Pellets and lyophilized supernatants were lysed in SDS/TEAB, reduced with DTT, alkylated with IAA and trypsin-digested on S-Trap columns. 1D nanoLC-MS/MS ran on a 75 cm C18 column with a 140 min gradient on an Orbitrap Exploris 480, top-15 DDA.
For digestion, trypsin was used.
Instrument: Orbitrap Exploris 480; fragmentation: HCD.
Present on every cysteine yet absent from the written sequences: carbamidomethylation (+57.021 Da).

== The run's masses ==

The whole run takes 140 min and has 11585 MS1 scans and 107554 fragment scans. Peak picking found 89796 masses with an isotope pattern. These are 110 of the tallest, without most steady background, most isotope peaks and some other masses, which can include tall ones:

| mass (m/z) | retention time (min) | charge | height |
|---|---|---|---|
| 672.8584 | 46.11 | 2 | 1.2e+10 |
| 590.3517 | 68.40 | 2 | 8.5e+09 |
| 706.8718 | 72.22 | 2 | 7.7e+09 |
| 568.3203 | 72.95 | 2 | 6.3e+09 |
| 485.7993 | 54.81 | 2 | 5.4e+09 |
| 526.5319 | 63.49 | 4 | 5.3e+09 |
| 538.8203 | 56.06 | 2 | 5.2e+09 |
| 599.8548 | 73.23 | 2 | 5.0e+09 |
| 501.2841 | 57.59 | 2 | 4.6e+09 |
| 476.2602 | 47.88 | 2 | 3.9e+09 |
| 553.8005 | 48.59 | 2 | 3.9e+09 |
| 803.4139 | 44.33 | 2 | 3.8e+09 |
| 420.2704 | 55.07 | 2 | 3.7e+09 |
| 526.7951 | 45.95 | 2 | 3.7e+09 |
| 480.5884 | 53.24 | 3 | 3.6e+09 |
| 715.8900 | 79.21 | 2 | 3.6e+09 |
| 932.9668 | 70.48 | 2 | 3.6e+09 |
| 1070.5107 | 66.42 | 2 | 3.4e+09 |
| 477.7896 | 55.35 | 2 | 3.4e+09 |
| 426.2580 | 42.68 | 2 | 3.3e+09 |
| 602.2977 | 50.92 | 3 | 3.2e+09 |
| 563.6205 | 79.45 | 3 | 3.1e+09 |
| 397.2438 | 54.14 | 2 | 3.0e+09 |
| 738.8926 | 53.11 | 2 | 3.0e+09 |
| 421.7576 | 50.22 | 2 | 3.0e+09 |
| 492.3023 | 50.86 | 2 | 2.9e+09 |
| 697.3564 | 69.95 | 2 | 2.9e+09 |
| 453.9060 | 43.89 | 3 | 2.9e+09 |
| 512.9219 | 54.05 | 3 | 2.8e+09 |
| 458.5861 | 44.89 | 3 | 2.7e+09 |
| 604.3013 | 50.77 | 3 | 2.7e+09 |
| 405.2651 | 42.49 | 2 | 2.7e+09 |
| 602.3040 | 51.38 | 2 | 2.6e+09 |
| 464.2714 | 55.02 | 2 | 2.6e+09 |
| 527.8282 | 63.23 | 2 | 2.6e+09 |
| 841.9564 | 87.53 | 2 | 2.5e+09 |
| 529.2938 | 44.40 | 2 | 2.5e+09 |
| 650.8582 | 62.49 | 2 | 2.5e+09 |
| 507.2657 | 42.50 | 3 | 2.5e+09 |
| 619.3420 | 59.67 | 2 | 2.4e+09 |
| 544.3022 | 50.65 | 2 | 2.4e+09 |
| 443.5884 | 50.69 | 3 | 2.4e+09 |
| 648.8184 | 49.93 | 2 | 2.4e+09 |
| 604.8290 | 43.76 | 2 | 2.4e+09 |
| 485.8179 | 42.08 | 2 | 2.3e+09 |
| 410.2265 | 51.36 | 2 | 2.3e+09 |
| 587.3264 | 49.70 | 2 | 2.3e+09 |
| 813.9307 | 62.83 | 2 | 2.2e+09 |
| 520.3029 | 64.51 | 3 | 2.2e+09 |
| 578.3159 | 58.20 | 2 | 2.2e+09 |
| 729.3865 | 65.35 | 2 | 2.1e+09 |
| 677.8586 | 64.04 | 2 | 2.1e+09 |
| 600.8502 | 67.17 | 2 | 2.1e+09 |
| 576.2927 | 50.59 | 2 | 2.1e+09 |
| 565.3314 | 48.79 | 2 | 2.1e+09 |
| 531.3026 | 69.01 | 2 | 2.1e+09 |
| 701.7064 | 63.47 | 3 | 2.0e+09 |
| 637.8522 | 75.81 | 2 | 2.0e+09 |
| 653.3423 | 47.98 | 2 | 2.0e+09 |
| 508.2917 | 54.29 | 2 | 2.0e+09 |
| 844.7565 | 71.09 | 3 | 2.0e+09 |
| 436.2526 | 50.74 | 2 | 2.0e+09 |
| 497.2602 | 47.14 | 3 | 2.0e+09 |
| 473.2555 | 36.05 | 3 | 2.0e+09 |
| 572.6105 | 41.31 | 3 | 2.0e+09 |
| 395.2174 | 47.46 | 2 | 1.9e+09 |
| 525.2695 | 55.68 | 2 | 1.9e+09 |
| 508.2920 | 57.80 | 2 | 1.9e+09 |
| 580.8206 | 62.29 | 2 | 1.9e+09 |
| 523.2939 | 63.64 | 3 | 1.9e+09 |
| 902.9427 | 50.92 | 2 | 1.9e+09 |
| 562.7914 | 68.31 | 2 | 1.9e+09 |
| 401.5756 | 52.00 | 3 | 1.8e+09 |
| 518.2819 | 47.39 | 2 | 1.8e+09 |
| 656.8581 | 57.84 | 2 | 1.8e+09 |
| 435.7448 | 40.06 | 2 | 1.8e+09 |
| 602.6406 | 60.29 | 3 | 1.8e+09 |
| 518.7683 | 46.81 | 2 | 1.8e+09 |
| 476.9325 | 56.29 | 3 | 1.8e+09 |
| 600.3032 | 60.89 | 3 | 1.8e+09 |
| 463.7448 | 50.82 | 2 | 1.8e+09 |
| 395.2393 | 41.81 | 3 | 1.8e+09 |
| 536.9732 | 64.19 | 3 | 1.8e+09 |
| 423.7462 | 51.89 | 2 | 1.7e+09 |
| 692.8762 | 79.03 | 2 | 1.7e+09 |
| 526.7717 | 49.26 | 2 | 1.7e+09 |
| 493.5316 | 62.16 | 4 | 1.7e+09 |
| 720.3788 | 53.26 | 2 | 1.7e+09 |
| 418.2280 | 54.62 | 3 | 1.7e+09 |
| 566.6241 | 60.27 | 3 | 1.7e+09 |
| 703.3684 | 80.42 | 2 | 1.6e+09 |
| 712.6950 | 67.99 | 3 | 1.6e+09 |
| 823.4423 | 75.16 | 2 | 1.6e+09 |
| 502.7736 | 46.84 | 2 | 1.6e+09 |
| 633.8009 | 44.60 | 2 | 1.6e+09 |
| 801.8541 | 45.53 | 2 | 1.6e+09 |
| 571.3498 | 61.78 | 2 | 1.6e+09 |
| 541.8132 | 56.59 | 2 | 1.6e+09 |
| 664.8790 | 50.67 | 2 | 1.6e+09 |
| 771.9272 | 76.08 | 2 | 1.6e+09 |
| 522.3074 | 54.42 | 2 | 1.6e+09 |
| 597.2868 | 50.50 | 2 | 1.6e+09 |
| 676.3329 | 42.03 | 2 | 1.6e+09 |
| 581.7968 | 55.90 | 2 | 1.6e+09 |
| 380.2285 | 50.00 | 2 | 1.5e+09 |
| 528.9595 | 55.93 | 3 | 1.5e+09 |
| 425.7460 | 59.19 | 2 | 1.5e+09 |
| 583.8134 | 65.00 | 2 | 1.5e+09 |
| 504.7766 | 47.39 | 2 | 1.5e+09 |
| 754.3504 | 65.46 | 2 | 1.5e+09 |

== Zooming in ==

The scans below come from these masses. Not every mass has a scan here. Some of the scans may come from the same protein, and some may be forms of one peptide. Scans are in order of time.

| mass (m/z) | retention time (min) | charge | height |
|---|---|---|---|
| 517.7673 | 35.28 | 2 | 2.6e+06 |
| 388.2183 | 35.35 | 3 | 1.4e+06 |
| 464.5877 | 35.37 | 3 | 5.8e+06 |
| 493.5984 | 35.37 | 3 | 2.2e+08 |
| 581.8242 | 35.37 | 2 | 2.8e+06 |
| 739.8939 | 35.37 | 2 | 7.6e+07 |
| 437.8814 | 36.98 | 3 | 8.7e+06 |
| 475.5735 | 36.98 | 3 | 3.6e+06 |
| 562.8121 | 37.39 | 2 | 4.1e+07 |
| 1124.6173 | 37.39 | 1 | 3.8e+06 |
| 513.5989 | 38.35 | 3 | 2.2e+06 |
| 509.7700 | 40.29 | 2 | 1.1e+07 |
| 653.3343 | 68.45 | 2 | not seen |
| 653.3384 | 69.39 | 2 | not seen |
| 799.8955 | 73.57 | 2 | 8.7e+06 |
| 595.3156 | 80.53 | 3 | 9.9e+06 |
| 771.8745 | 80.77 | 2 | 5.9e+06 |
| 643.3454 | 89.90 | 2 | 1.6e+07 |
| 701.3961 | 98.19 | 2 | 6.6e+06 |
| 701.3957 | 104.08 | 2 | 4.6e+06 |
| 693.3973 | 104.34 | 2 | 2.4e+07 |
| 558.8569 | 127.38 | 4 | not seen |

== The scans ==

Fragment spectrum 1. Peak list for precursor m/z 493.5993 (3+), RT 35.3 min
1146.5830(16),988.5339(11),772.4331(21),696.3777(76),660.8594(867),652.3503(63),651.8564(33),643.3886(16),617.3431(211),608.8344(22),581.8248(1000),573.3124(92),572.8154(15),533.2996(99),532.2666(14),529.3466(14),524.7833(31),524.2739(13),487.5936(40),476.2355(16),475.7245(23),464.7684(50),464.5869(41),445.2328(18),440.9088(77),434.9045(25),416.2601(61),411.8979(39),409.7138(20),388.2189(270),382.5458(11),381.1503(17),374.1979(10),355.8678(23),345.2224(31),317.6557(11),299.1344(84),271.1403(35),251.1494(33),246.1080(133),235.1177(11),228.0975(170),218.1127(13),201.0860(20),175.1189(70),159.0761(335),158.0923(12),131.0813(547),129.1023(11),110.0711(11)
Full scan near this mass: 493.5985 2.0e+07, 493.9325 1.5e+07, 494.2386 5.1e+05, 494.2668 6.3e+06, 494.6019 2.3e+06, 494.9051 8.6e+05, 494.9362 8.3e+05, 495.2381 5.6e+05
Likeliest peptide: SASAPHRENLAAVR - 0.99
From: glutamate formimidoyltransferase (ftcD, A0A412Y7D9, Bacteroides intestinalis)
Fragment assignments: y1 (175.1189), y3 (345.2224), y4 (416.2601), y5 (529.3466), y6 (643.3886), y7 (772.4331), y8^2 (464.7684), y9^2 (533.2996), y10^2 (581.8248), y11^2 (617.3431), y11^3 (411.8979), y12^2 (660.8594), y12^3 (440.9088), y13^2 (696.3777), y13^3 (464.5869), b2 (159.0761), b3 (246.1080), b9^2 (475.7245), b10^2 (532.2666), y1-NH3 (158.0923), y9-NH3^2 (524.7833), y10-H2O^2 (572.8154), y10-NH3^2 (573.3124), y11-NH3^2 (608.8344), y12-H2O^2 (651.8564), y12-NH3^2 (652.3503), b3-H2O (228.0975), b4-H2O (299.1344), a2 (131.0813), a3 (218.1127), parent-H2O^3 (487.5936), internal-PH (235.1177), imm H (110.0711)

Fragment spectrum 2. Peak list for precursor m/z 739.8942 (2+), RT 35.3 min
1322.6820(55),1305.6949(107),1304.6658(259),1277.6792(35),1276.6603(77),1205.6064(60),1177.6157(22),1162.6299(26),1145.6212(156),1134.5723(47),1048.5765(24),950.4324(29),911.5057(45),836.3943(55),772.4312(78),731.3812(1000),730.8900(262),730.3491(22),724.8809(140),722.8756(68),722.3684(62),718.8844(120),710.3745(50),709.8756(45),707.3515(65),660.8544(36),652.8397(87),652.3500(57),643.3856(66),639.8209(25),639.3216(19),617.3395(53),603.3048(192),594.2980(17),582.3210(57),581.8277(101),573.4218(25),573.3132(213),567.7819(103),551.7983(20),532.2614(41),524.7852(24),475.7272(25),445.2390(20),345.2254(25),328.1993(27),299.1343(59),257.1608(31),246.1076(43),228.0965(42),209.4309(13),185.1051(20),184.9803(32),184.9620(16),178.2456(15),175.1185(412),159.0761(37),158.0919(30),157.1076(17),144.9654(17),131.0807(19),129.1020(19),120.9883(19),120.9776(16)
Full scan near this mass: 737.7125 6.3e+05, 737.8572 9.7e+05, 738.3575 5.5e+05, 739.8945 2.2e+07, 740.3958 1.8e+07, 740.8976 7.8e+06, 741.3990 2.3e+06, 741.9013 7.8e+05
Same neutral mass as scan 1, in a different charge state and at about the same time. The peaks in common include scan 1's b10^2, y1, y3, y6, y7, y10^2, y11^2 and y12^2.
Likeliest peptide: SASAPHRENLAAVR - 0.99
From: glutamate formimidoyltransferase (ftcD, A0A412Y7D9, Bacteroides intestinalis)
Fragment assignments: y1 (175.1185), y3 (345.2254), y6 (643.3856), y7 (772.4312), y10 (1162.6299), y10^2 (581.8277), y11^2 (617.3395), y12^2 (660.8544), b2 (159.0761), b3 (246.1076), b7 (707.3515), b8 (836.3943), b9 (950.4324), b9^2 (475.7272), b10^2 (532.2614), b11 (1134.5723), b11^2 (567.7819), b12 (1205.6064), b12^2 (603.3048), b13 (1304.6658), b13^2 (652.8397), y1-H2O (157.1076), y1-NH3 (158.0919), y2-NH3 (257.1608), y3-NH3 (328.1993), y8-NH3 (911.5057), y9-NH3 (1048.5765), y9-NH3^2 (524.7852), y10-NH3 (1145.6212), y10-NH3^2 (573.3132), y12-NH3^2 (652.3500), b3-H2O (228.0965), b4-H2O (299.1343), b12-H2O^2 (594.2980), a2 (131.0807), parent-H2O^2 (730.8900), parent-NH3^2 (731.3812)

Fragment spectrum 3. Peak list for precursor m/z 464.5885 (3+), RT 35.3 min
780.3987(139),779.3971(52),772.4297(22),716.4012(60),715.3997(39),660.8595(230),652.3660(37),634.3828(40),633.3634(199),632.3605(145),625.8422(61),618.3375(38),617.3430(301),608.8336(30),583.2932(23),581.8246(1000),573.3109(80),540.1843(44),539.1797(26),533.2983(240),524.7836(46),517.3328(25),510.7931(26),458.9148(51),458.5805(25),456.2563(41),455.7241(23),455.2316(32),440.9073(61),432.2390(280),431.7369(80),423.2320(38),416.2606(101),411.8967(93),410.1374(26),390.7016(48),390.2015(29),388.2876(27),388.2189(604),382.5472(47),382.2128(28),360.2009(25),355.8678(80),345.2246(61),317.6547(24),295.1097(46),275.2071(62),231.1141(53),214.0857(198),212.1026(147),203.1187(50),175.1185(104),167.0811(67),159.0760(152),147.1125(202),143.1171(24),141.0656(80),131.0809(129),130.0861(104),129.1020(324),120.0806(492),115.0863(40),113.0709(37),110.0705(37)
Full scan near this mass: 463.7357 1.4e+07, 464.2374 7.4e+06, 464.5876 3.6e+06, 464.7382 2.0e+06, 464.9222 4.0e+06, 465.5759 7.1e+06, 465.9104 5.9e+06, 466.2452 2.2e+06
Against scan 2, this peptide measures about 87.03 Da lighter. The two peak together, so the shorter may have broken off the longer in the ion source. Shared peaks include scan 2's y1, y3, y7, y10^2, y11^2 and y12^2. Shifted by that mass: that scan's b3 to 159.0760 (b2 here).
Likeliest peptide: ASAPHRENLAAVR - 0.99
From: glutamate formimidoyltransferase (ftcD, A0A412Y7D9, Bacteroides intestinalis)
Fragment assignments: y1 (175.1185), y3 (345.2246), y4 (416.2606), y7 (772.4297), y9^2 (533.2983), y10^2 (581.8246), y10^3 (388.2189), y11^2 (617.3430), y11^3 (411.8967), y12^2 (660.8595), y12^3 (440.9073), b2 (159.0760), y8-NH3^2 (456.2563), y9-NH3^2 (524.7836), y10-NH3^2 (573.3109), y11-NH3^2 (608.8336), b2-H2O (141.0656), b3-H2O (212.1026), a2 (131.0809), parent-H2O^3 (458.5805), parent-NH3^3 (458.9148), imm H (110.0705)

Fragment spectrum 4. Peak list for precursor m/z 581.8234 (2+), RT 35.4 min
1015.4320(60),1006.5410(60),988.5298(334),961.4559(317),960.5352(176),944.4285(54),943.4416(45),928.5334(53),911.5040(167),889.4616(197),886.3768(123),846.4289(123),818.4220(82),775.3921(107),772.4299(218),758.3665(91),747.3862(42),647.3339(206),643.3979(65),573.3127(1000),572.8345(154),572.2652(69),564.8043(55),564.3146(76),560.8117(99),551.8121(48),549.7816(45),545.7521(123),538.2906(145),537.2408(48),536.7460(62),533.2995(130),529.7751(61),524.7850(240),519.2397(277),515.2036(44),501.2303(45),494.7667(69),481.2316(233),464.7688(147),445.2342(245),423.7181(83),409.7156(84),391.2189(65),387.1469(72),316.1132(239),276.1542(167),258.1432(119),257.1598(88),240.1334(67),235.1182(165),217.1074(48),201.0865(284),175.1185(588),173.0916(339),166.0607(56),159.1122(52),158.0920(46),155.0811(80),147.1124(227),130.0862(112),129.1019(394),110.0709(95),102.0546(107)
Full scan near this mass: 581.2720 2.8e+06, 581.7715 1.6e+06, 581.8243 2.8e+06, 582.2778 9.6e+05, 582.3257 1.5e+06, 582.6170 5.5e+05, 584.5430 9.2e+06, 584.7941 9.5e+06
Compared with scan 3, the neutral mass is about 229.11 Da lighter. The two peak together, so the shorter may have broken off the longer in the ion source. The peaks in common include scan 3's y1, y7 and y9^2.
Likeliest peptide: PHRENLAAVR - 0.99
From: glutamate formimidoyltransferase (ftcD, A0A412Y7D9, Bacteroides intestinalis)
Fragment assignments: y1 (175.1185), y7 (772.4299), y8 (928.5334), y8^2 (464.7688), y9^2 (533.2995), b2 (235.1182), b3 (391.2189), b6 (747.3862), b7 (818.4220), b7^2 (409.7156), b8 (889.4616), b8^2 (445.2342), b9 (988.5298), b9^2 (494.7667), y1-NH3 (158.0920), y2-NH3 (257.1598), y8-NH3 (911.5040), y9-NH3^2 (524.7850), b2-H2O (217.1074), a9 (960.5352), parent-NH3^2 (573.3127), imm E (102.0546), imm H (110.0709)

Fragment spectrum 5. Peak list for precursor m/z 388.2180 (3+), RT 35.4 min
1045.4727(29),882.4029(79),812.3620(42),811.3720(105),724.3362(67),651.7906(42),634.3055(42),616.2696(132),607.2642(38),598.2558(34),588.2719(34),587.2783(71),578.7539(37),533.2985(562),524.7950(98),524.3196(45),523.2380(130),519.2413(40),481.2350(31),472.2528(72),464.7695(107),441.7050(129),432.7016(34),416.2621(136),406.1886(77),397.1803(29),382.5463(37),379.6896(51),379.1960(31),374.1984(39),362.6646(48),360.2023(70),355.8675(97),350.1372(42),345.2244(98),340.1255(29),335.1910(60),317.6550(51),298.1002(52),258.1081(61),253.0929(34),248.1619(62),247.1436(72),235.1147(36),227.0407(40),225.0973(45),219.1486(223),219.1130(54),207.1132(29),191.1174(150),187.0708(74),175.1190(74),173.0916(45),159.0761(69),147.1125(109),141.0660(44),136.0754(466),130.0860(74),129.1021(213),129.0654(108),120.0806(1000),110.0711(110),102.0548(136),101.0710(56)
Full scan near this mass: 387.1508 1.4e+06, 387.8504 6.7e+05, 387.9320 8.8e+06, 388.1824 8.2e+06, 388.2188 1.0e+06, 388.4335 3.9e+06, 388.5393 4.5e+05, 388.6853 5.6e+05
The same neutral mass as scan 4, in a different charge state and at about the same time. The peaks in common include that scan's y1, y8^2 and y9^2.
Likeliest peptide: PHRENLAAVR - 0.99
From: glutamate formimidoyltransferase (ftcD, A0A412Y7D9, Bacteroides intestinalis)
Fragment assignments: y1 (175.1190), y3 (345.2244), y4 (416.2621), y8^2 (464.7695), y9^2 (533.2985), y9^3 (355.8675), b5 (634.3055), b5^2 (317.6550), b6^2 (374.1984), parent-NH3^3 (382.5463), imm E (102.0548), imm H (110.0711)

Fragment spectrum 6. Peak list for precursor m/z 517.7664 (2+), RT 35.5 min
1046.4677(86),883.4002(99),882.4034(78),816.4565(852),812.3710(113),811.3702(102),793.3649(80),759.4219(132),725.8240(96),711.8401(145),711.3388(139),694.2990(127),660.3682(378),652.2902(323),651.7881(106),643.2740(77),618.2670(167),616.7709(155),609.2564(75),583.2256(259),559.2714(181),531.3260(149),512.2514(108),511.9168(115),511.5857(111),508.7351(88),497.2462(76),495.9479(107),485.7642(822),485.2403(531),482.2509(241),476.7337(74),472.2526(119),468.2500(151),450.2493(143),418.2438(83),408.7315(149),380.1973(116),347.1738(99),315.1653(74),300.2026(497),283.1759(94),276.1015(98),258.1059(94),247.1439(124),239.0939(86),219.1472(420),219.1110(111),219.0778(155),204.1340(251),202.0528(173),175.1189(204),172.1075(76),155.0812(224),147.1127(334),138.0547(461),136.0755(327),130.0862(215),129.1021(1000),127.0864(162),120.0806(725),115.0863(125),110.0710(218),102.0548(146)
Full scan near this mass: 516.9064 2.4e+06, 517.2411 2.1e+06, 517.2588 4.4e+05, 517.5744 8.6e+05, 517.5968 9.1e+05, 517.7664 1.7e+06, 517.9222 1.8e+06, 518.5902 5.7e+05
Likeliest peptide: AM(+15.99)GVELKDR - 0.99
From: glutamate formimidoyltransferase (ftcD, A0A412Y7D9, Bacteroides intestinalis)
Fragment assignments: y1 (175.1189), y3 (418.2438), y4 (531.3260), y5 (660.3682), y7 (816.4565), y7^2 (408.7315), y8^2 (482.2509), b2 (219.0778), b3 (276.1015), y8-CH4SO^2 (450.2493), b2-CH4SO (155.0812), imm E (102.0548)

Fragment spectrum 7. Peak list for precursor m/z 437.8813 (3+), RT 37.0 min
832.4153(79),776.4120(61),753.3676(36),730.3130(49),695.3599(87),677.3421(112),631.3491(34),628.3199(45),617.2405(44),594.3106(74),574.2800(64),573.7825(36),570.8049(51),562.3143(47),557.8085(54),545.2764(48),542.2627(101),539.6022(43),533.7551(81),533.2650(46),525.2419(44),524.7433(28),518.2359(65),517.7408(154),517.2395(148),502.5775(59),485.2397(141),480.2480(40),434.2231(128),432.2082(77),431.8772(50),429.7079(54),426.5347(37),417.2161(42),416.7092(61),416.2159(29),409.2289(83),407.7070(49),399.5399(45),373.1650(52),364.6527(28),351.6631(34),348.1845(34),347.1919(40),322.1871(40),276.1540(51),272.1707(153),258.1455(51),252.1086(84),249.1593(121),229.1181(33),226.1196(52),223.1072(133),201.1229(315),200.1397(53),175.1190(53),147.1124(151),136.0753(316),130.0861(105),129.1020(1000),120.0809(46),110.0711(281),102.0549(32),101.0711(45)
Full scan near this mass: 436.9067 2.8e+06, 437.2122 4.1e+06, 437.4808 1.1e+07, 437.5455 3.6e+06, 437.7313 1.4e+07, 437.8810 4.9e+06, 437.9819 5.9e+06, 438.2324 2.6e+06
Likeliest peptide: DLNHHTGQHPR - 0.99
From: glutamate formimidoyltransferase (ftcD, A0A412Y7D9, Bacteroides intestinalis)
Fragment assignments: y1 (175.1190), y2 (272.1707), y3 (409.2289), y5 (594.3106), y6 (695.3599), y6^2 (348.1845), y7 (832.4153), y7^2 (416.7092), y8^2 (485.2397), y9^2 (542.2627), y10^3 (399.5399), b2 (229.1181), y6-H2O (677.3421), y7-H2O^2 (407.7070), y9-H2O^2 (533.2650), y9-NH3^2 (533.7551), a2 (201.1229), parent-H2O^3 (431.8772), parent-NH3^3 (432.2082), imm Q (101.0711), imm H (110.0711)

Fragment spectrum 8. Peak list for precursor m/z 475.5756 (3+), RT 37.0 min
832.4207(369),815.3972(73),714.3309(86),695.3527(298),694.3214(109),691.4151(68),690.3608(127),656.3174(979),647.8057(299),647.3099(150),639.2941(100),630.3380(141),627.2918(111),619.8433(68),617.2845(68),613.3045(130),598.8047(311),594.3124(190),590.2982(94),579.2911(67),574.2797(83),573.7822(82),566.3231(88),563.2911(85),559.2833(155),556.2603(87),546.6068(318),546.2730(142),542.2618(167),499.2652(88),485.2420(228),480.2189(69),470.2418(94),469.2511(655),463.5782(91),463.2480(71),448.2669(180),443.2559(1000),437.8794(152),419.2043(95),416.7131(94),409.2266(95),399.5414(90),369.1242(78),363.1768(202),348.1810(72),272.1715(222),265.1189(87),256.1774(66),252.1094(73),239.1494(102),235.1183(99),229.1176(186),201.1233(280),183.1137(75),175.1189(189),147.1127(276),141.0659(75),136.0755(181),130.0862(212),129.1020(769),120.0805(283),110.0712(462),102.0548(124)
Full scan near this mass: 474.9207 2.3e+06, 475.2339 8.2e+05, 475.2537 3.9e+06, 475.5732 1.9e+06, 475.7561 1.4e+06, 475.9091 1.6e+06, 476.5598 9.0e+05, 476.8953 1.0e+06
Compared with scan 7, this peptide measures about 113.08 Da heavier. The peaks in common include scan 7's y5, y6, y6^2, y7, y7^2, y8^2, y9^2 and y10^3.
Likeliest peptide: IDLNHHTGQHPR - 0.99
From: glutamate formimidoyltransferase (ftcD, A0A412Y7D9, Bacteroides intestinalis)
Fragment assignments: y1 (175.1189), y2 (272.1715), y3 (409.2266), y5 (594.3124), y6 (695.3527), y6^2 (348.1810), y7 (832.4207), y7^2 (416.7131), y8^2 (485.2420), y9^2 (542.2618), y10^2 (598.8047), y10^3 (399.5414), y11^2 (656.3174), y11^3 (437.8794), b2 (229.1176), y7-NH3 (815.3972), y10-NH3^2 (590.2982), y11-H2O^2 (647.3099), y11-NH3^2 (647.8057), b11-NH3^2 (617.2845), a2 (201.1233), internal-QHP (363.1768), internal-DLNH (480.2189), imm H (110.0712)

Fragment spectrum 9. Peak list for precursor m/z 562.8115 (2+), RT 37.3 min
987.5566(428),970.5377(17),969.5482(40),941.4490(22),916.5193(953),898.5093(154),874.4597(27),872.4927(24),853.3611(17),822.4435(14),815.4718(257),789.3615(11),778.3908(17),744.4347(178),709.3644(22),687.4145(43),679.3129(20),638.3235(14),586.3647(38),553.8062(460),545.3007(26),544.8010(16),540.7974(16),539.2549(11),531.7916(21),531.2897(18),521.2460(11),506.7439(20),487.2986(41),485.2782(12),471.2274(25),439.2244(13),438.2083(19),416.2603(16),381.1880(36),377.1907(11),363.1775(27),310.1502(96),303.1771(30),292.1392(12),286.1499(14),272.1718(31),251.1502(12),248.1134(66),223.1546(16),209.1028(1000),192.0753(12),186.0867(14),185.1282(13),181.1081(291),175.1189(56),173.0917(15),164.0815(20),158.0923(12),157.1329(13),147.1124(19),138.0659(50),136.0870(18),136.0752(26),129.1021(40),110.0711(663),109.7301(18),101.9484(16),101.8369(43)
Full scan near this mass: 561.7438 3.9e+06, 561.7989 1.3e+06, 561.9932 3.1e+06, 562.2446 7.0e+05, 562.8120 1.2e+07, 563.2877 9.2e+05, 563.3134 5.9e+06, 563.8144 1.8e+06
Likeliest peptide: HATAGTVAIGAR - 0.99
From: glutamate formimidoyltransferase (ftcD, A0A412Y7D9, Bacteroides intestinalis)
Fragment assignments: y1 (175.1189), y3 (303.1771), y4 (416.2603), y5 (487.2986), y6 (586.3647), y7 (687.4145), y8 (744.4347), y9 (815.4718), y10 (916.5193), y11 (987.5566), b2 (209.1028), b3 (310.1502), b4 (381.1880), b5 (438.2083), b6 (539.2549), b7 (638.3235), b8 (709.3644), b9 (822.4435), y1-NH3 (158.0923), y3-NH3 (286.1499), y10-H2O (898.5093), y11-H2O (969.5482), y11-NH3 (970.5377), y11-H2O^2 (485.2782), b3-H2O (292.1392), b4-H2O (363.1775), b6-H2O (521.2460), a2 (181.1081), parent-H2O^2 (553.8062), internal-AI-CO (157.1329), internal-AT (173.0917), internal-AI (185.1282), imm H (110.0711)

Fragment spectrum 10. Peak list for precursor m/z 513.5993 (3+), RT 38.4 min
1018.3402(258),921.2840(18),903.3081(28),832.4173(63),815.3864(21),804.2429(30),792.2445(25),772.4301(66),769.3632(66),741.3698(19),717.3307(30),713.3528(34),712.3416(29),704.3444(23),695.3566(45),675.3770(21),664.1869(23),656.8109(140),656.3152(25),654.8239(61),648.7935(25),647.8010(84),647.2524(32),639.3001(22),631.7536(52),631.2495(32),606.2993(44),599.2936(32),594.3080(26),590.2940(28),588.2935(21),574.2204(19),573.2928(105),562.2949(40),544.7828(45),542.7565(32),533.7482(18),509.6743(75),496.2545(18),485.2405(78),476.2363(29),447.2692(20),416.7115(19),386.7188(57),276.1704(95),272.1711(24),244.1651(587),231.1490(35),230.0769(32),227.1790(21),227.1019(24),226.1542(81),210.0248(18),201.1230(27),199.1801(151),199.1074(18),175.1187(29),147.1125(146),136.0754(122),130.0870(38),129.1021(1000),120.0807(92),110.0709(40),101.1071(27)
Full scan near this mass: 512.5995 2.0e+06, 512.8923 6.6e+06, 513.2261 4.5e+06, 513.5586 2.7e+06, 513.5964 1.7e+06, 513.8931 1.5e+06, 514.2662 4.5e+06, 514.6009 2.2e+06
Relative to scan 8, the neutral mass is about 114.07 Da heavier. The peaks in common include scan 8's y1, y2, y5, y6, y7, y7^2 and y8^2. Shifted by that mass, divided by the ion's charge: that scan's y9^2 to 599.2936 (y10^2 here), y11^2 to 713.3528 (y12^2 here).
Likeliest peptide: LIDLN(+0.98)HHTGQHPR - 0.99
From: glutamate formimidoyltransferase (ftcD, A0A412Y7D9, Bacteroides intestinalis)
Fragment assignments: y1 (175.1187), y2 (272.1711), y5 (594.3080), y6 (695.3566), y7 (832.4173), y7^2 (416.7115), y8^2 (485.2405), y9^2 (542.7565), y10^2 (599.2936), y11^2 (656.8109), y12^2 (713.3528), y7-NH3 (815.3864), y8-H2O^2 (476.2363), y9-H2O^2 (533.7482), y10-H2O^2 (590.2940), y11-H2O^2 (647.8010), y12-H2O^2 (704.3444), a2 (199.1801), imm H (110.0709)

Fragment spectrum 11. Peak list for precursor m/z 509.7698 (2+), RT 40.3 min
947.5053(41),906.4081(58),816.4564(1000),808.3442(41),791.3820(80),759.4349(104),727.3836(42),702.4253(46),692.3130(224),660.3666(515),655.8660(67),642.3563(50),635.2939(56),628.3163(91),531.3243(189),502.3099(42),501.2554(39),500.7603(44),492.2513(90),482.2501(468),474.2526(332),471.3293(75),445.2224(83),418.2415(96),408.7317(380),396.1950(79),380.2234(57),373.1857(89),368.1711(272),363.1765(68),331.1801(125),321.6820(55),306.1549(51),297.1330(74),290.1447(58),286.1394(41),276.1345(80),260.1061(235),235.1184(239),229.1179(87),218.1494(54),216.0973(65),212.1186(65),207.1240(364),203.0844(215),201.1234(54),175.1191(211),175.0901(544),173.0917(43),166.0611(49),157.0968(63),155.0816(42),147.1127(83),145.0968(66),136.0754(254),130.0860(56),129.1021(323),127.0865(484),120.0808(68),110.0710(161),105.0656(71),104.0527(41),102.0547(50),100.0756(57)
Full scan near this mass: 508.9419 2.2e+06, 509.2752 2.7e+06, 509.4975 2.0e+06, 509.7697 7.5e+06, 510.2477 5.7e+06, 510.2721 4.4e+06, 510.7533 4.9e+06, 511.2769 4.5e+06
Against scan 6, this peptide measures about 15.99 Da lighter. The peaks in common include scan 6's y1, y3, y4, y5, y7 and y7^2. Moved by the same mass, divided by the ion's charge: scan 6's b2 to 203.0844, b3 to 260.1061, y8^2 to 474.2526.
Likeliest peptide: AMGVELKDR - 0.99
From: glutamate formimidoyltransferase (ftcD, A0A412Y7D9, Bacteroides intestinalis)
Fragment assignments: y1 (175.1191), y2 (290.1447), y3 (418.2415), y4 (531.3243), y5 (660.3666), y6 (759.4349), y6^2 (380.2234), y7 (816.4564), y7^2 (408.7317), y8 (947.5053), y8^2 (474.2526), b2 (203.0844), b3 (260.1061), y5-H2O (642.3563), y5-H2O^2 (321.6820), a2 (175.0901), parent-H2O^2 (500.7603), parent-NH3^2 (501.2554), internal-GV-CO (129.1021), internal-GV (157.0968), internal-VE-CO (201.1234), internal-VE (229.1179), internal-GVE (286.1394), imm E (102.0547), imm M (104.0527)

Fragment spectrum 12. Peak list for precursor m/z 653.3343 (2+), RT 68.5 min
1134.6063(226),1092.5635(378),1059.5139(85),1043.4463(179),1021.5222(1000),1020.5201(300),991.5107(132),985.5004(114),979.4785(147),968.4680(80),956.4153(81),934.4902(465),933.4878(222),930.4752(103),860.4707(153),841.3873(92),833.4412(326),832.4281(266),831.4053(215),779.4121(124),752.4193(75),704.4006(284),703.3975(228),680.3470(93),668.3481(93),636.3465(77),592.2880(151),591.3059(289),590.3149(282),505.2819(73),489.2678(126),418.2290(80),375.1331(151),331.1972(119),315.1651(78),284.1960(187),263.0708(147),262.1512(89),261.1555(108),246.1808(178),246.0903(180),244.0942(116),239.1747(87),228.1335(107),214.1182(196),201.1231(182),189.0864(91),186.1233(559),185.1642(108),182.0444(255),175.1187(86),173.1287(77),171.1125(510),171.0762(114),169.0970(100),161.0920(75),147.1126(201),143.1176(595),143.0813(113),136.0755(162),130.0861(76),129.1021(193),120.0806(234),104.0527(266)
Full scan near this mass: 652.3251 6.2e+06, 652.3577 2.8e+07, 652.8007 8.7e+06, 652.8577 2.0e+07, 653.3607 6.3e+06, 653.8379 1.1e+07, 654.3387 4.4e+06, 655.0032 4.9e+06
Likeliest peptide: NVTMEEAIALSK - 0.90
From: glutamate formimidoyltransferase (ftcD, A0A412Y7D9, Bacteroides intestinalis)
Fragment assignments: y1 (147.1126), y8 (860.4707), y9 (991.5107), y10 (1092.5635), b2 (214.1182), b3 (315.1651), y1-H2O (129.1021), y1-NH3 (130.0861), a2 (186.1233), imm M (104.0527)
Likely also present: GLLSTEITAGDVK, charge 2, m/z 652.35; its peaks: b2 (171.1125), y2 (246.1808), b3 (284.1960), y4 (418.2290), y5 (489.2678), y6 (590.3149), y7 (703.3975), y9 (933.4878), y10 (1020.5201)

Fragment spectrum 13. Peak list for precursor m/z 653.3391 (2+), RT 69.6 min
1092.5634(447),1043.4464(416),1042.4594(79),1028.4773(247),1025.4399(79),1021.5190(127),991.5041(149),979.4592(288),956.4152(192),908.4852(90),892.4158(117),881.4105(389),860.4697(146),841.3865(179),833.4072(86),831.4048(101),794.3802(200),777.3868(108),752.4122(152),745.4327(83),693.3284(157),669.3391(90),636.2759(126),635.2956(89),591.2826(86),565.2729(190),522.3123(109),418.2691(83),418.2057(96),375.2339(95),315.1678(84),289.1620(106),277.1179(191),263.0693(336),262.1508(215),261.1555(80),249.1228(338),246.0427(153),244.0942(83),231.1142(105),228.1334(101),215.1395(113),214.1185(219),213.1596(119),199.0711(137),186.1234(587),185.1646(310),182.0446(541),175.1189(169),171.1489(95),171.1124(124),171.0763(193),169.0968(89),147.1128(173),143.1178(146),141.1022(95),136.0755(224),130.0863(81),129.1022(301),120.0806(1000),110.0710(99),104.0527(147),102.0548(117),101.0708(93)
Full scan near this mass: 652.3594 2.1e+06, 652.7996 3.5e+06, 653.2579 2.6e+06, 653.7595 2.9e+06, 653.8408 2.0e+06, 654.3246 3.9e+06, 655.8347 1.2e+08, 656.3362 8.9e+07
The same precursor as scan 12. Shared peaks include scan 12's b2, b3, y1, y8, y9 and y10.
Likeliest peptide: NVTMEEAIALSK - 0.90
From: glutamate formimidoyltransferase (ftcD, A0A412Y7D9, Bacteroides intestinalis)
Fragment assignments: y1 (147.1128), y4 (418.2691), y8 (860.4697), y9 (991.5041), y10 (1092.5634), b2 (214.1185), b3 (315.1678), y1-H2O (129.1022), y1-NH3 (130.0863), a2 (186.1234), imm E (102.0548), imm M (104.0527)

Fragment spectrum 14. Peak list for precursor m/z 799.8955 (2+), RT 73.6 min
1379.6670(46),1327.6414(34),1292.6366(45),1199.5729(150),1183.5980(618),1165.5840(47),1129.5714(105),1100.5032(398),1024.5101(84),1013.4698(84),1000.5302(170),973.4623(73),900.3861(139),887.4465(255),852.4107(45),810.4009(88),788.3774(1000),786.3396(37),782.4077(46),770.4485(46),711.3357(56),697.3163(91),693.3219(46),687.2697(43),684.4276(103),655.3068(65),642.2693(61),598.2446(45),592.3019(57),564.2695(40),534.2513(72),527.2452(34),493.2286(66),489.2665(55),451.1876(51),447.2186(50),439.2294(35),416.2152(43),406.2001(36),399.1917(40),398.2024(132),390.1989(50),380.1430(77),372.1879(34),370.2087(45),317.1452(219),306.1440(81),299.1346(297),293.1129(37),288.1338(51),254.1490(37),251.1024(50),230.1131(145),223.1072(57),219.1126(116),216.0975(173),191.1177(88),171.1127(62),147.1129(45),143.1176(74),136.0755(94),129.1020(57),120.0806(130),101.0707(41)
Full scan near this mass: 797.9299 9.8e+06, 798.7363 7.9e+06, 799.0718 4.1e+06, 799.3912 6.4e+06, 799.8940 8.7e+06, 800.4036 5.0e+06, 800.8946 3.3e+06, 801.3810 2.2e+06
Likeliest peptide: GITQVSINMTDYTR - 0.99
From: glutamate formimidoyltransferase (ftcD, A0A412Y7D9, Bacteroides intestinalis)
Fragment assignments: y3 (439.2294), y5 (655.3068), y6 (786.3396), y7 (900.3861), y8 (1013.4698), y9 (1100.5032), y10 (1199.5729), y11 (1327.6414), b2 (171.1127), b3-H2O (254.1490), a2 (143.1176), imm Q (101.0707), imm Y (136.0755)
Likely also present: FASYELVPSDVQDK, charge 2, m/z 799.39; its peaks: y1 (147.1129), b2 (219.1126), b3 (306.1440), y3 (390.1989), y4 (489.2665), b6 (711.3357), y7 (788.3774), b7 (810.4009), y8 (887.4465), y9 (1000.5302), y10 (1129.5714), y11 (1292.6366), y12 (1379.6670)

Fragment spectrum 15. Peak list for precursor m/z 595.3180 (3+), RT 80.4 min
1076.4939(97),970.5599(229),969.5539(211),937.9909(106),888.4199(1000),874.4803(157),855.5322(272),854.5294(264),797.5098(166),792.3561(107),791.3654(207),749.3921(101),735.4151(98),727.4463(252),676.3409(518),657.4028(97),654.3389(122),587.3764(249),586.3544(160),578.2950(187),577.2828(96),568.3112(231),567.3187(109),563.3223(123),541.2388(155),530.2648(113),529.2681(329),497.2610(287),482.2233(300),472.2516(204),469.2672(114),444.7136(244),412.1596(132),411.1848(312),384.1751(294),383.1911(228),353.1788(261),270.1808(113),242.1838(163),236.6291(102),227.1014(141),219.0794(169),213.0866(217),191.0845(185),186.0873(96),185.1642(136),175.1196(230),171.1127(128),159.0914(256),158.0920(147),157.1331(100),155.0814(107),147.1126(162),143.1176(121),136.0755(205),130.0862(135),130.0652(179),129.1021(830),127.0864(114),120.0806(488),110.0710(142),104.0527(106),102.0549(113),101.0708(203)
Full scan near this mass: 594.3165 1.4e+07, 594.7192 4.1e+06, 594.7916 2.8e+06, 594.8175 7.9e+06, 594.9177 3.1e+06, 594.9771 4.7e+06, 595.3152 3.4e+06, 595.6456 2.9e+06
Likeliest peptide: IKLPEWQPDFGPAER with an M+1 precursor - 0.90
From: glutamate formimidoyltransferase (ftcD, A0A412Y7D9, Bacteroides intestinalis)
Fragment assignments: y1 (175.1196), y4 (472.2516), y4^2 (236.6291), y5 (529.2681), y6 (676.3409), y7 (791.3654), y8 (888.4199), y8^2 (444.7136), b2 (242.1838), y1-NH3 (158.0920), internal-PEWQ (541.2388), imm Q (101.0708), imm E (102.0549), imm F (120.0806), imm W (159.0914)

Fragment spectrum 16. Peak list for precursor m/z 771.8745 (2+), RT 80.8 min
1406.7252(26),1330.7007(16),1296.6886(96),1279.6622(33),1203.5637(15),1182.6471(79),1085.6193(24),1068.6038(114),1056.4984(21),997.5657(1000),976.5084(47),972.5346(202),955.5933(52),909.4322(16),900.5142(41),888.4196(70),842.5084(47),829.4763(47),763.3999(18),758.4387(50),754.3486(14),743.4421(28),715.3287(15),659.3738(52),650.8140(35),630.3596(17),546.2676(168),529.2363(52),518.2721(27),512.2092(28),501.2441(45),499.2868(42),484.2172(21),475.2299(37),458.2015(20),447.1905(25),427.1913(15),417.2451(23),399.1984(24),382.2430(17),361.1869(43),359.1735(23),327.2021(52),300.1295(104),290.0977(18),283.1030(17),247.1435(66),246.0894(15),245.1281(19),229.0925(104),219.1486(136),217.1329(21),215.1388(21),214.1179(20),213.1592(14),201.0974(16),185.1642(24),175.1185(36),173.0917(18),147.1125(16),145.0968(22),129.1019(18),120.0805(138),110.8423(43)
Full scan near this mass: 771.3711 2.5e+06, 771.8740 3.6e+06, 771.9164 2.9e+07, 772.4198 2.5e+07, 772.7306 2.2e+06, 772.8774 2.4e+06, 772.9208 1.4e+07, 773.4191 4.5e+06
Likeliest peptide: EIPFFGTM(+15.99)QVTEK - 0.30; else LPEWQPDFGPAER with an M+1 precursor - 0.20; else anything else - 0.50
From: Biopolymer transporter ExbD (DWW10_07500, A0A412YD84, Bacteroides intestinalis), if the peptide is right
Fragment assignments (best match): y1 (147.1125), y8 (909.4322), y9 (1056.4984), y10 (1203.5637), y11^2 (650.8140), y1-H2O (129.1019), a2 (215.1388), imm F (120.0805)

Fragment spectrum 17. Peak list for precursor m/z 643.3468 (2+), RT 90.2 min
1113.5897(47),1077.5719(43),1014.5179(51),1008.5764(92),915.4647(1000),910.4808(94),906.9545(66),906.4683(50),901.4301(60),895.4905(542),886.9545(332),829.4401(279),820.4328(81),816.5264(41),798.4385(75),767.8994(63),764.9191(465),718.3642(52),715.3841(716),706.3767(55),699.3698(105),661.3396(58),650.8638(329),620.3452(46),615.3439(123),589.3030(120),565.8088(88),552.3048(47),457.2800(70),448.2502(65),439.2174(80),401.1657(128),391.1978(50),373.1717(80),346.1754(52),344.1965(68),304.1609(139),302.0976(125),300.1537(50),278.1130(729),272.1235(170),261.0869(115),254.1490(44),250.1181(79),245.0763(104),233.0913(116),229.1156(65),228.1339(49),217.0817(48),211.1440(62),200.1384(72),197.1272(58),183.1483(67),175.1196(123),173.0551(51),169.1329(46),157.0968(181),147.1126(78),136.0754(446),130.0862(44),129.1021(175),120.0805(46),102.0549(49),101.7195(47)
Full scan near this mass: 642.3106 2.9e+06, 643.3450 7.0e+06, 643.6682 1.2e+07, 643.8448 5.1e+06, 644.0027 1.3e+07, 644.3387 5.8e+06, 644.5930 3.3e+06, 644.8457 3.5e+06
Likeliest peptide: YNLPVFLYEK - 0.99
From: glutamate formimidoyltransferase (ftcD, A0A412Y7D9, Bacteroides intestinalis)
Fragment assignments: y1 (147.1126), y3 (439.2174), y4 (552.3048), y5 (699.3698), y6 (798.4385), y7 (895.4905), y7^2 (448.2502), y8 (1008.5764), b2 (278.1130), b3 (391.1978), y1-H2O (129.1021), y1-NH3 (130.0862), b2-NH3 (261.0869), a2 (250.1181), internal-PVF (344.1965), internal-LPVF (457.2800), internal-PVFLY (620.3452), imm E (102.0549), imm F (120.0805), imm Y (136.0754)

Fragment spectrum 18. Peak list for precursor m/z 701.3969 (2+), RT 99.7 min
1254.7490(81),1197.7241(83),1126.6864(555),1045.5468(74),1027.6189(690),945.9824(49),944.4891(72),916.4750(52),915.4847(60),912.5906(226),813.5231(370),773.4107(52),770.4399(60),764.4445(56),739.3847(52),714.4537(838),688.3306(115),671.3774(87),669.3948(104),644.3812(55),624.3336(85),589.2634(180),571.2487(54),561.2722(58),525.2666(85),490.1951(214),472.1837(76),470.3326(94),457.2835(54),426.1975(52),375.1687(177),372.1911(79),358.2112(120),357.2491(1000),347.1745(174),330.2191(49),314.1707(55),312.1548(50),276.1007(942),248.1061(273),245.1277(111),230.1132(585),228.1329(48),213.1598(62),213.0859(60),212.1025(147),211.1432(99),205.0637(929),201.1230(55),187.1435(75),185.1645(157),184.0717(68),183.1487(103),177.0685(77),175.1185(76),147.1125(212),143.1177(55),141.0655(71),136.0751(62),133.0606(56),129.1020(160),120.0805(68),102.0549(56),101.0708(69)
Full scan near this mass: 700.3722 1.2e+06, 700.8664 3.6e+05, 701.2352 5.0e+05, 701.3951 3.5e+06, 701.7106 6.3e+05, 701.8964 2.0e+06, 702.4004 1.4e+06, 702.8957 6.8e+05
Likeliest peptide: M(+15.99)GAVDVVPFIPIK - 0.99
From: glutamate formimidoyltransferase (ftcD, A0A412Y7D9, Bacteroides intestinalis)
Fragment assignments: y1 (147.1125), y3 (357.2491), y4 (470.3326), y6 (714.4537), y7 (813.5231), y8 (912.5906), y9 (1027.6189), y10 (1126.6864), y11 (1197.7241), y12 (1254.7490), b2 (205.0637), b3 (276.1007), b4 (375.1687), b5 (490.1951), b6 (589.2634), b7 (688.3306), b10 (1045.5468), y1-H2O (129.1020), b2-CH4SO (141.0655), b3-CH4SO (212.1025), b5-CH4SO (426.1975), b5-H2O (472.1837), b6-CH4SO (525.2666), b6-H2O (571.2487), b7-CH4SO (624.3336), a2 (177.0685), a3 (248.1061), a4 (347.1745), a6 (561.2722), parent-CH4SO^2 (669.3948), internal-IP-CO (183.1487), internal-IP (211.1432), internal-GAV (228.1329), internal-PF (245.1277), internal-VDV (314.1707), internal-PFI (358.2112), internal-VPFI (457.2835), imm F (120.0805)

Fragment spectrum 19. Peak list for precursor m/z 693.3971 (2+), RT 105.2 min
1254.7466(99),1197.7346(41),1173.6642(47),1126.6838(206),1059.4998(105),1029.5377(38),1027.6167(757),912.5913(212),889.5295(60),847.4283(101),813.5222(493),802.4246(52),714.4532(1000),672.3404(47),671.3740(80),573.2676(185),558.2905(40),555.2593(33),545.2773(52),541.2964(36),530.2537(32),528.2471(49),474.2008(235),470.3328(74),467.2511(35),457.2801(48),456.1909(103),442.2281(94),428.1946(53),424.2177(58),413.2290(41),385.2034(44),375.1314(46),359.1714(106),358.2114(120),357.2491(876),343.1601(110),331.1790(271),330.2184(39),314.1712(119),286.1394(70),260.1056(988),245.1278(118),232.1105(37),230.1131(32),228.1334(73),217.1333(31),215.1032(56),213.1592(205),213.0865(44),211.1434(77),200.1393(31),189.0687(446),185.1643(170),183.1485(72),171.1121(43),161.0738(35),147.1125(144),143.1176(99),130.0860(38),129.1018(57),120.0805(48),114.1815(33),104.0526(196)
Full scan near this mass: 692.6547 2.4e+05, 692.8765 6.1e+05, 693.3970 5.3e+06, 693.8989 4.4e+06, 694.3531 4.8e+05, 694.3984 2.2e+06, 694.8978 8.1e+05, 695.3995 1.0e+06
Compared with scan 18, the neutral mass is about 16.00 Da lighter. Recurring here: that scan's y3, y4, y6, y7, y8, y9, y10 and y12. Moved by the same mass: scan 18's b2 to 189.0687, b3 to 260.1056, b4 to 359.1714, b5 to 474.2008, b6 to 573.2676.
Likeliest peptide: MGAVDVVPFIPIK - 0.99
From: glutamate formimidoyltransferase (ftcD, A0A412Y7D9, Bacteroides intestinalis)
Fragment assignments: y1 (147.1125), y3 (357.2491), y4 (470.3328), y6 (714.4532), y7 (813.5222), y8 (912.5913), y9 (1027.6167), y10 (1126.6838), y12 (1254.7466), b2 (189.0687), b3 (260.1056), b4 (359.1714), b5 (474.2008), b6 (573.2676), b7 (672.3404), b10 (1029.5377), y1-H2O (129.1018), y1-NH3 (130.0860), b5-H2O (456.1909), b6-H2O (555.2593), a2 (161.0738), a3 (232.1105), a4 (331.1790), a6 (545.2773), internal-AV-CO (143.1176), internal-AV (171.1121), internal-IP-CO (183.1485), internal-IP (211.1434), internal-VD (215.1032), internal-PF-CO (217.1333), internal-GAV (228.1334), internal-PF (245.1278), internal-AVD (286.1394), internal-VDV (314.1712), internal-GAVD (343.1601), internal-PFI (358.2114), internal-VPFI (457.2801), imm M (104.0526), imm F (120.0805)

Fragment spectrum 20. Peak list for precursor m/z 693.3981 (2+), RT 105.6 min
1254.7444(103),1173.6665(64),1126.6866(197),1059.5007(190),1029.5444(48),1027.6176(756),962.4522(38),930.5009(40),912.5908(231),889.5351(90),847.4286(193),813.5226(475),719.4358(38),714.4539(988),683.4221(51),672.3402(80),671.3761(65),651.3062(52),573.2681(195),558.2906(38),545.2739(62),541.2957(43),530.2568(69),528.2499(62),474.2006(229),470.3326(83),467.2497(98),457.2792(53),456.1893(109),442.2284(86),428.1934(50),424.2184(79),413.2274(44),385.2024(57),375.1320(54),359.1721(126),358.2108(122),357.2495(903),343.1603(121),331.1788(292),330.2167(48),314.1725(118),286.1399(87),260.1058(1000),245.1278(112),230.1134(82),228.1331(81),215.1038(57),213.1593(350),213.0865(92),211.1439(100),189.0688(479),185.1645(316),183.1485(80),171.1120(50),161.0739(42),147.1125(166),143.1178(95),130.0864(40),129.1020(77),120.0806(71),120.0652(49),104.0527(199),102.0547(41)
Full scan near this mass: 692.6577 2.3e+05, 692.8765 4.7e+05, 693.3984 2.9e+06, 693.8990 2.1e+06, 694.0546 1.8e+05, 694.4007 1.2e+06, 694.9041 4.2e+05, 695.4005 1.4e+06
Same precursor as scan 19 and at about the same time. Recurring here: scan 19's y3, y4, y6, y7, y8, y9, y10 and y12.
Likeliest peptide: MGAVDVVPFIPIK - 0.99
From: glutamate formimidoyltransferase (ftcD, A0A412Y7D9, Bacteroides intestinalis)
Fragment assignments: y1 (147.1125), y3 (357.2495), y4 (470.3326), y6 (714.4539), y7 (813.5226), y8 (912.5908), y9 (1027.6176), y10 (1126.6866), y12 (1254.7444), b2 (189.0688), b3 (260.1058), b4 (359.1721), b5 (474.2006), b6 (573.2681), b7 (672.3402), b10 (1029.5444), y1-H2O (129.1020), y1-NH3 (130.0864), b5-H2O (456.1893), a2 (161.0739), a4 (331.1788), a6 (545.2739), internal-AV-CO (143.1178), internal-AV (171.1120), internal-IP-CO (183.1485), internal-IP (211.1439), internal-VD (215.1038), internal-GAV (228.1331), internal-PF (245.1278), internal-AVD (286.1399), internal-VDV (314.1725), internal-GAVD (343.1603), internal-PFI (358.2108), internal-VPFI (457.2792), imm M (104.0527), imm F (120.0806)

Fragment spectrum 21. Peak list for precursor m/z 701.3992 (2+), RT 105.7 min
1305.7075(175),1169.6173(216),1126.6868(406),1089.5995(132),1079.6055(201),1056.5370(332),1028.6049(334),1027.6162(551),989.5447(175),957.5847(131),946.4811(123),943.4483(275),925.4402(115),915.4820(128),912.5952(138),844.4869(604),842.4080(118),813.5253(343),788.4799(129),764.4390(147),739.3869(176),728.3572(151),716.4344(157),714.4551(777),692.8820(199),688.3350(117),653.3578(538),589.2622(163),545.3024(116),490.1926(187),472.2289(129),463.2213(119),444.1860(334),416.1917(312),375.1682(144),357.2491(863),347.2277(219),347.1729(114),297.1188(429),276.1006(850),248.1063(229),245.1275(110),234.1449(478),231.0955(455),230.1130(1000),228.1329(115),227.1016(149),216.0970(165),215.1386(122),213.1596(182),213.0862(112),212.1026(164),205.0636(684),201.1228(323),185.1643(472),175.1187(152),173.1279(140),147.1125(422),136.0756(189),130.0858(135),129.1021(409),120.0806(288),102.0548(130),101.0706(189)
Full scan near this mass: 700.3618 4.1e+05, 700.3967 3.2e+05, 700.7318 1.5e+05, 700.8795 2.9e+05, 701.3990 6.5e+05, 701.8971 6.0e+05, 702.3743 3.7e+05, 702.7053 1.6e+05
Same precursor as scan 18, but 6 min later. Recurring here: scan 18's b7, y1, y3, y6, y7, y8, y9 and y10.
Likeliest peptide: M(+15.99)GAVDVVPFIPIK - 0.90
From: glutamate formimidoyltransferase (ftcD, A0A412Y7D9, Bacteroides intestinalis)
Fragment assignments: y1 (147.1125), y3 (357.2491), y6 (714.4551), y7 (813.5253), y8 (912.5952), y9 (1027.6162), y10 (1126.6868), b2 (205.0636), b3 (276.1006), b4 (375.1682), b5 (490.1926), b6 (589.2622), b7 (688.3350), y1-H2O (129.1021), y1-NH3 (130.0858), b3-CH4SO (212.1026), a3 (248.1063), a4 (347.1729), parent-NH3^2 (692.8820), internal-GAV (228.1329), imm F (120.0806)

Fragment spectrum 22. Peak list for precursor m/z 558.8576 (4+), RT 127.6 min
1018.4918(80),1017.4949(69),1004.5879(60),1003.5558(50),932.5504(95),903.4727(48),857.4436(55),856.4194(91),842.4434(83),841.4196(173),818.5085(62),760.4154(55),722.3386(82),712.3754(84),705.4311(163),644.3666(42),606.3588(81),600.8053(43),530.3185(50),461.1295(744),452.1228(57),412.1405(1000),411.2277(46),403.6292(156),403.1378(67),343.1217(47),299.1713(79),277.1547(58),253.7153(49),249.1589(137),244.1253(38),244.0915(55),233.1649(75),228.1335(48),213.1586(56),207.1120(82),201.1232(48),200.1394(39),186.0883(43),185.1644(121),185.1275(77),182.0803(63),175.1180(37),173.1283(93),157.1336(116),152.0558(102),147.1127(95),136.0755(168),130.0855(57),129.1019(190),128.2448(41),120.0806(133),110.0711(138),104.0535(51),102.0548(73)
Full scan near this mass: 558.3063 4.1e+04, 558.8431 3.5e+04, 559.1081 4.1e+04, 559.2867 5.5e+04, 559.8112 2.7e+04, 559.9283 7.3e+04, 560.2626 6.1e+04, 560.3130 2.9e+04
Likeliest peptide: no reliable match

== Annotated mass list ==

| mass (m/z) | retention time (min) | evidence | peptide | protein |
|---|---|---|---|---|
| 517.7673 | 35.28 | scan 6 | AM(+15.99)GVELKDR | ftcD |
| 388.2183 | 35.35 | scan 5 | PHRENLAAVR | ftcD |
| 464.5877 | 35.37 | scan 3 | ASAPHRENLAAVR | ftcD |
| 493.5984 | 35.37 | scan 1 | SASAPHRENLAAVR | ftcD |
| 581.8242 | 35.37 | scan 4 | PHRENLAAVR | ftcD |
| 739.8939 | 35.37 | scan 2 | SASAPHRENLAAVR | ftcD |
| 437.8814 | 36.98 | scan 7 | DLNHHTGQHPR | ftcD |
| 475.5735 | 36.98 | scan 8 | IDLNHHTGQHPR | ftcD |
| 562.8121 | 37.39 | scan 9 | HATAGTVAIGAR | ftcD |
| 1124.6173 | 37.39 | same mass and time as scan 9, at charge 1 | HATAGTVAIGAR | ftcD |
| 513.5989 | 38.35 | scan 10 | LIDLN(+0.98)HHTGQHPR | ftcD |
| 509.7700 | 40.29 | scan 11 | AMGVELKDR | ftcD |
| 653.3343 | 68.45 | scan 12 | NVTMEEAIALSK | ftcD |
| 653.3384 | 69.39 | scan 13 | NVTMEEAIALSK | ftcD |
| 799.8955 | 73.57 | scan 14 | GITQVSINMTDYTR | ftcD |
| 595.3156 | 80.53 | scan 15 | IKLPEWQPDFGPAER with an M+1 precursor | ftcD |
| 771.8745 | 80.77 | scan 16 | EIPFFGTM(+15.99)QVTEK (only a guess) | Biopolymer transporter ExbD (A0A412YD84), if the peptide is right |
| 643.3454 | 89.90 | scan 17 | YNLPVFLYEK | ftcD |
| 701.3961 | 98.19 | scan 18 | M(+15.99)GAVDVVPFIPIK | ftcD |
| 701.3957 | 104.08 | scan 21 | M(+15.99)GAVDVVPFIPIK | ftcD |
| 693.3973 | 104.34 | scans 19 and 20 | MGAVDVVPFIPIK | ftcD |
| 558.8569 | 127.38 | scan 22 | no label | - |

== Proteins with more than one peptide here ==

- Scans 1, 2, 3, 4, 5, 6, 7, 8, 9, 10, 11, 12, 13, 14, 15, 17, 18, 19, 20 and 21: 13 peptides of glutamate formimidoyltransferase (ftcD, A0A412Y7D9, Bacteroides intestinalis). These scans cover residues 72-109, 119-142, 153-179 and 216-238 of its 299 residues.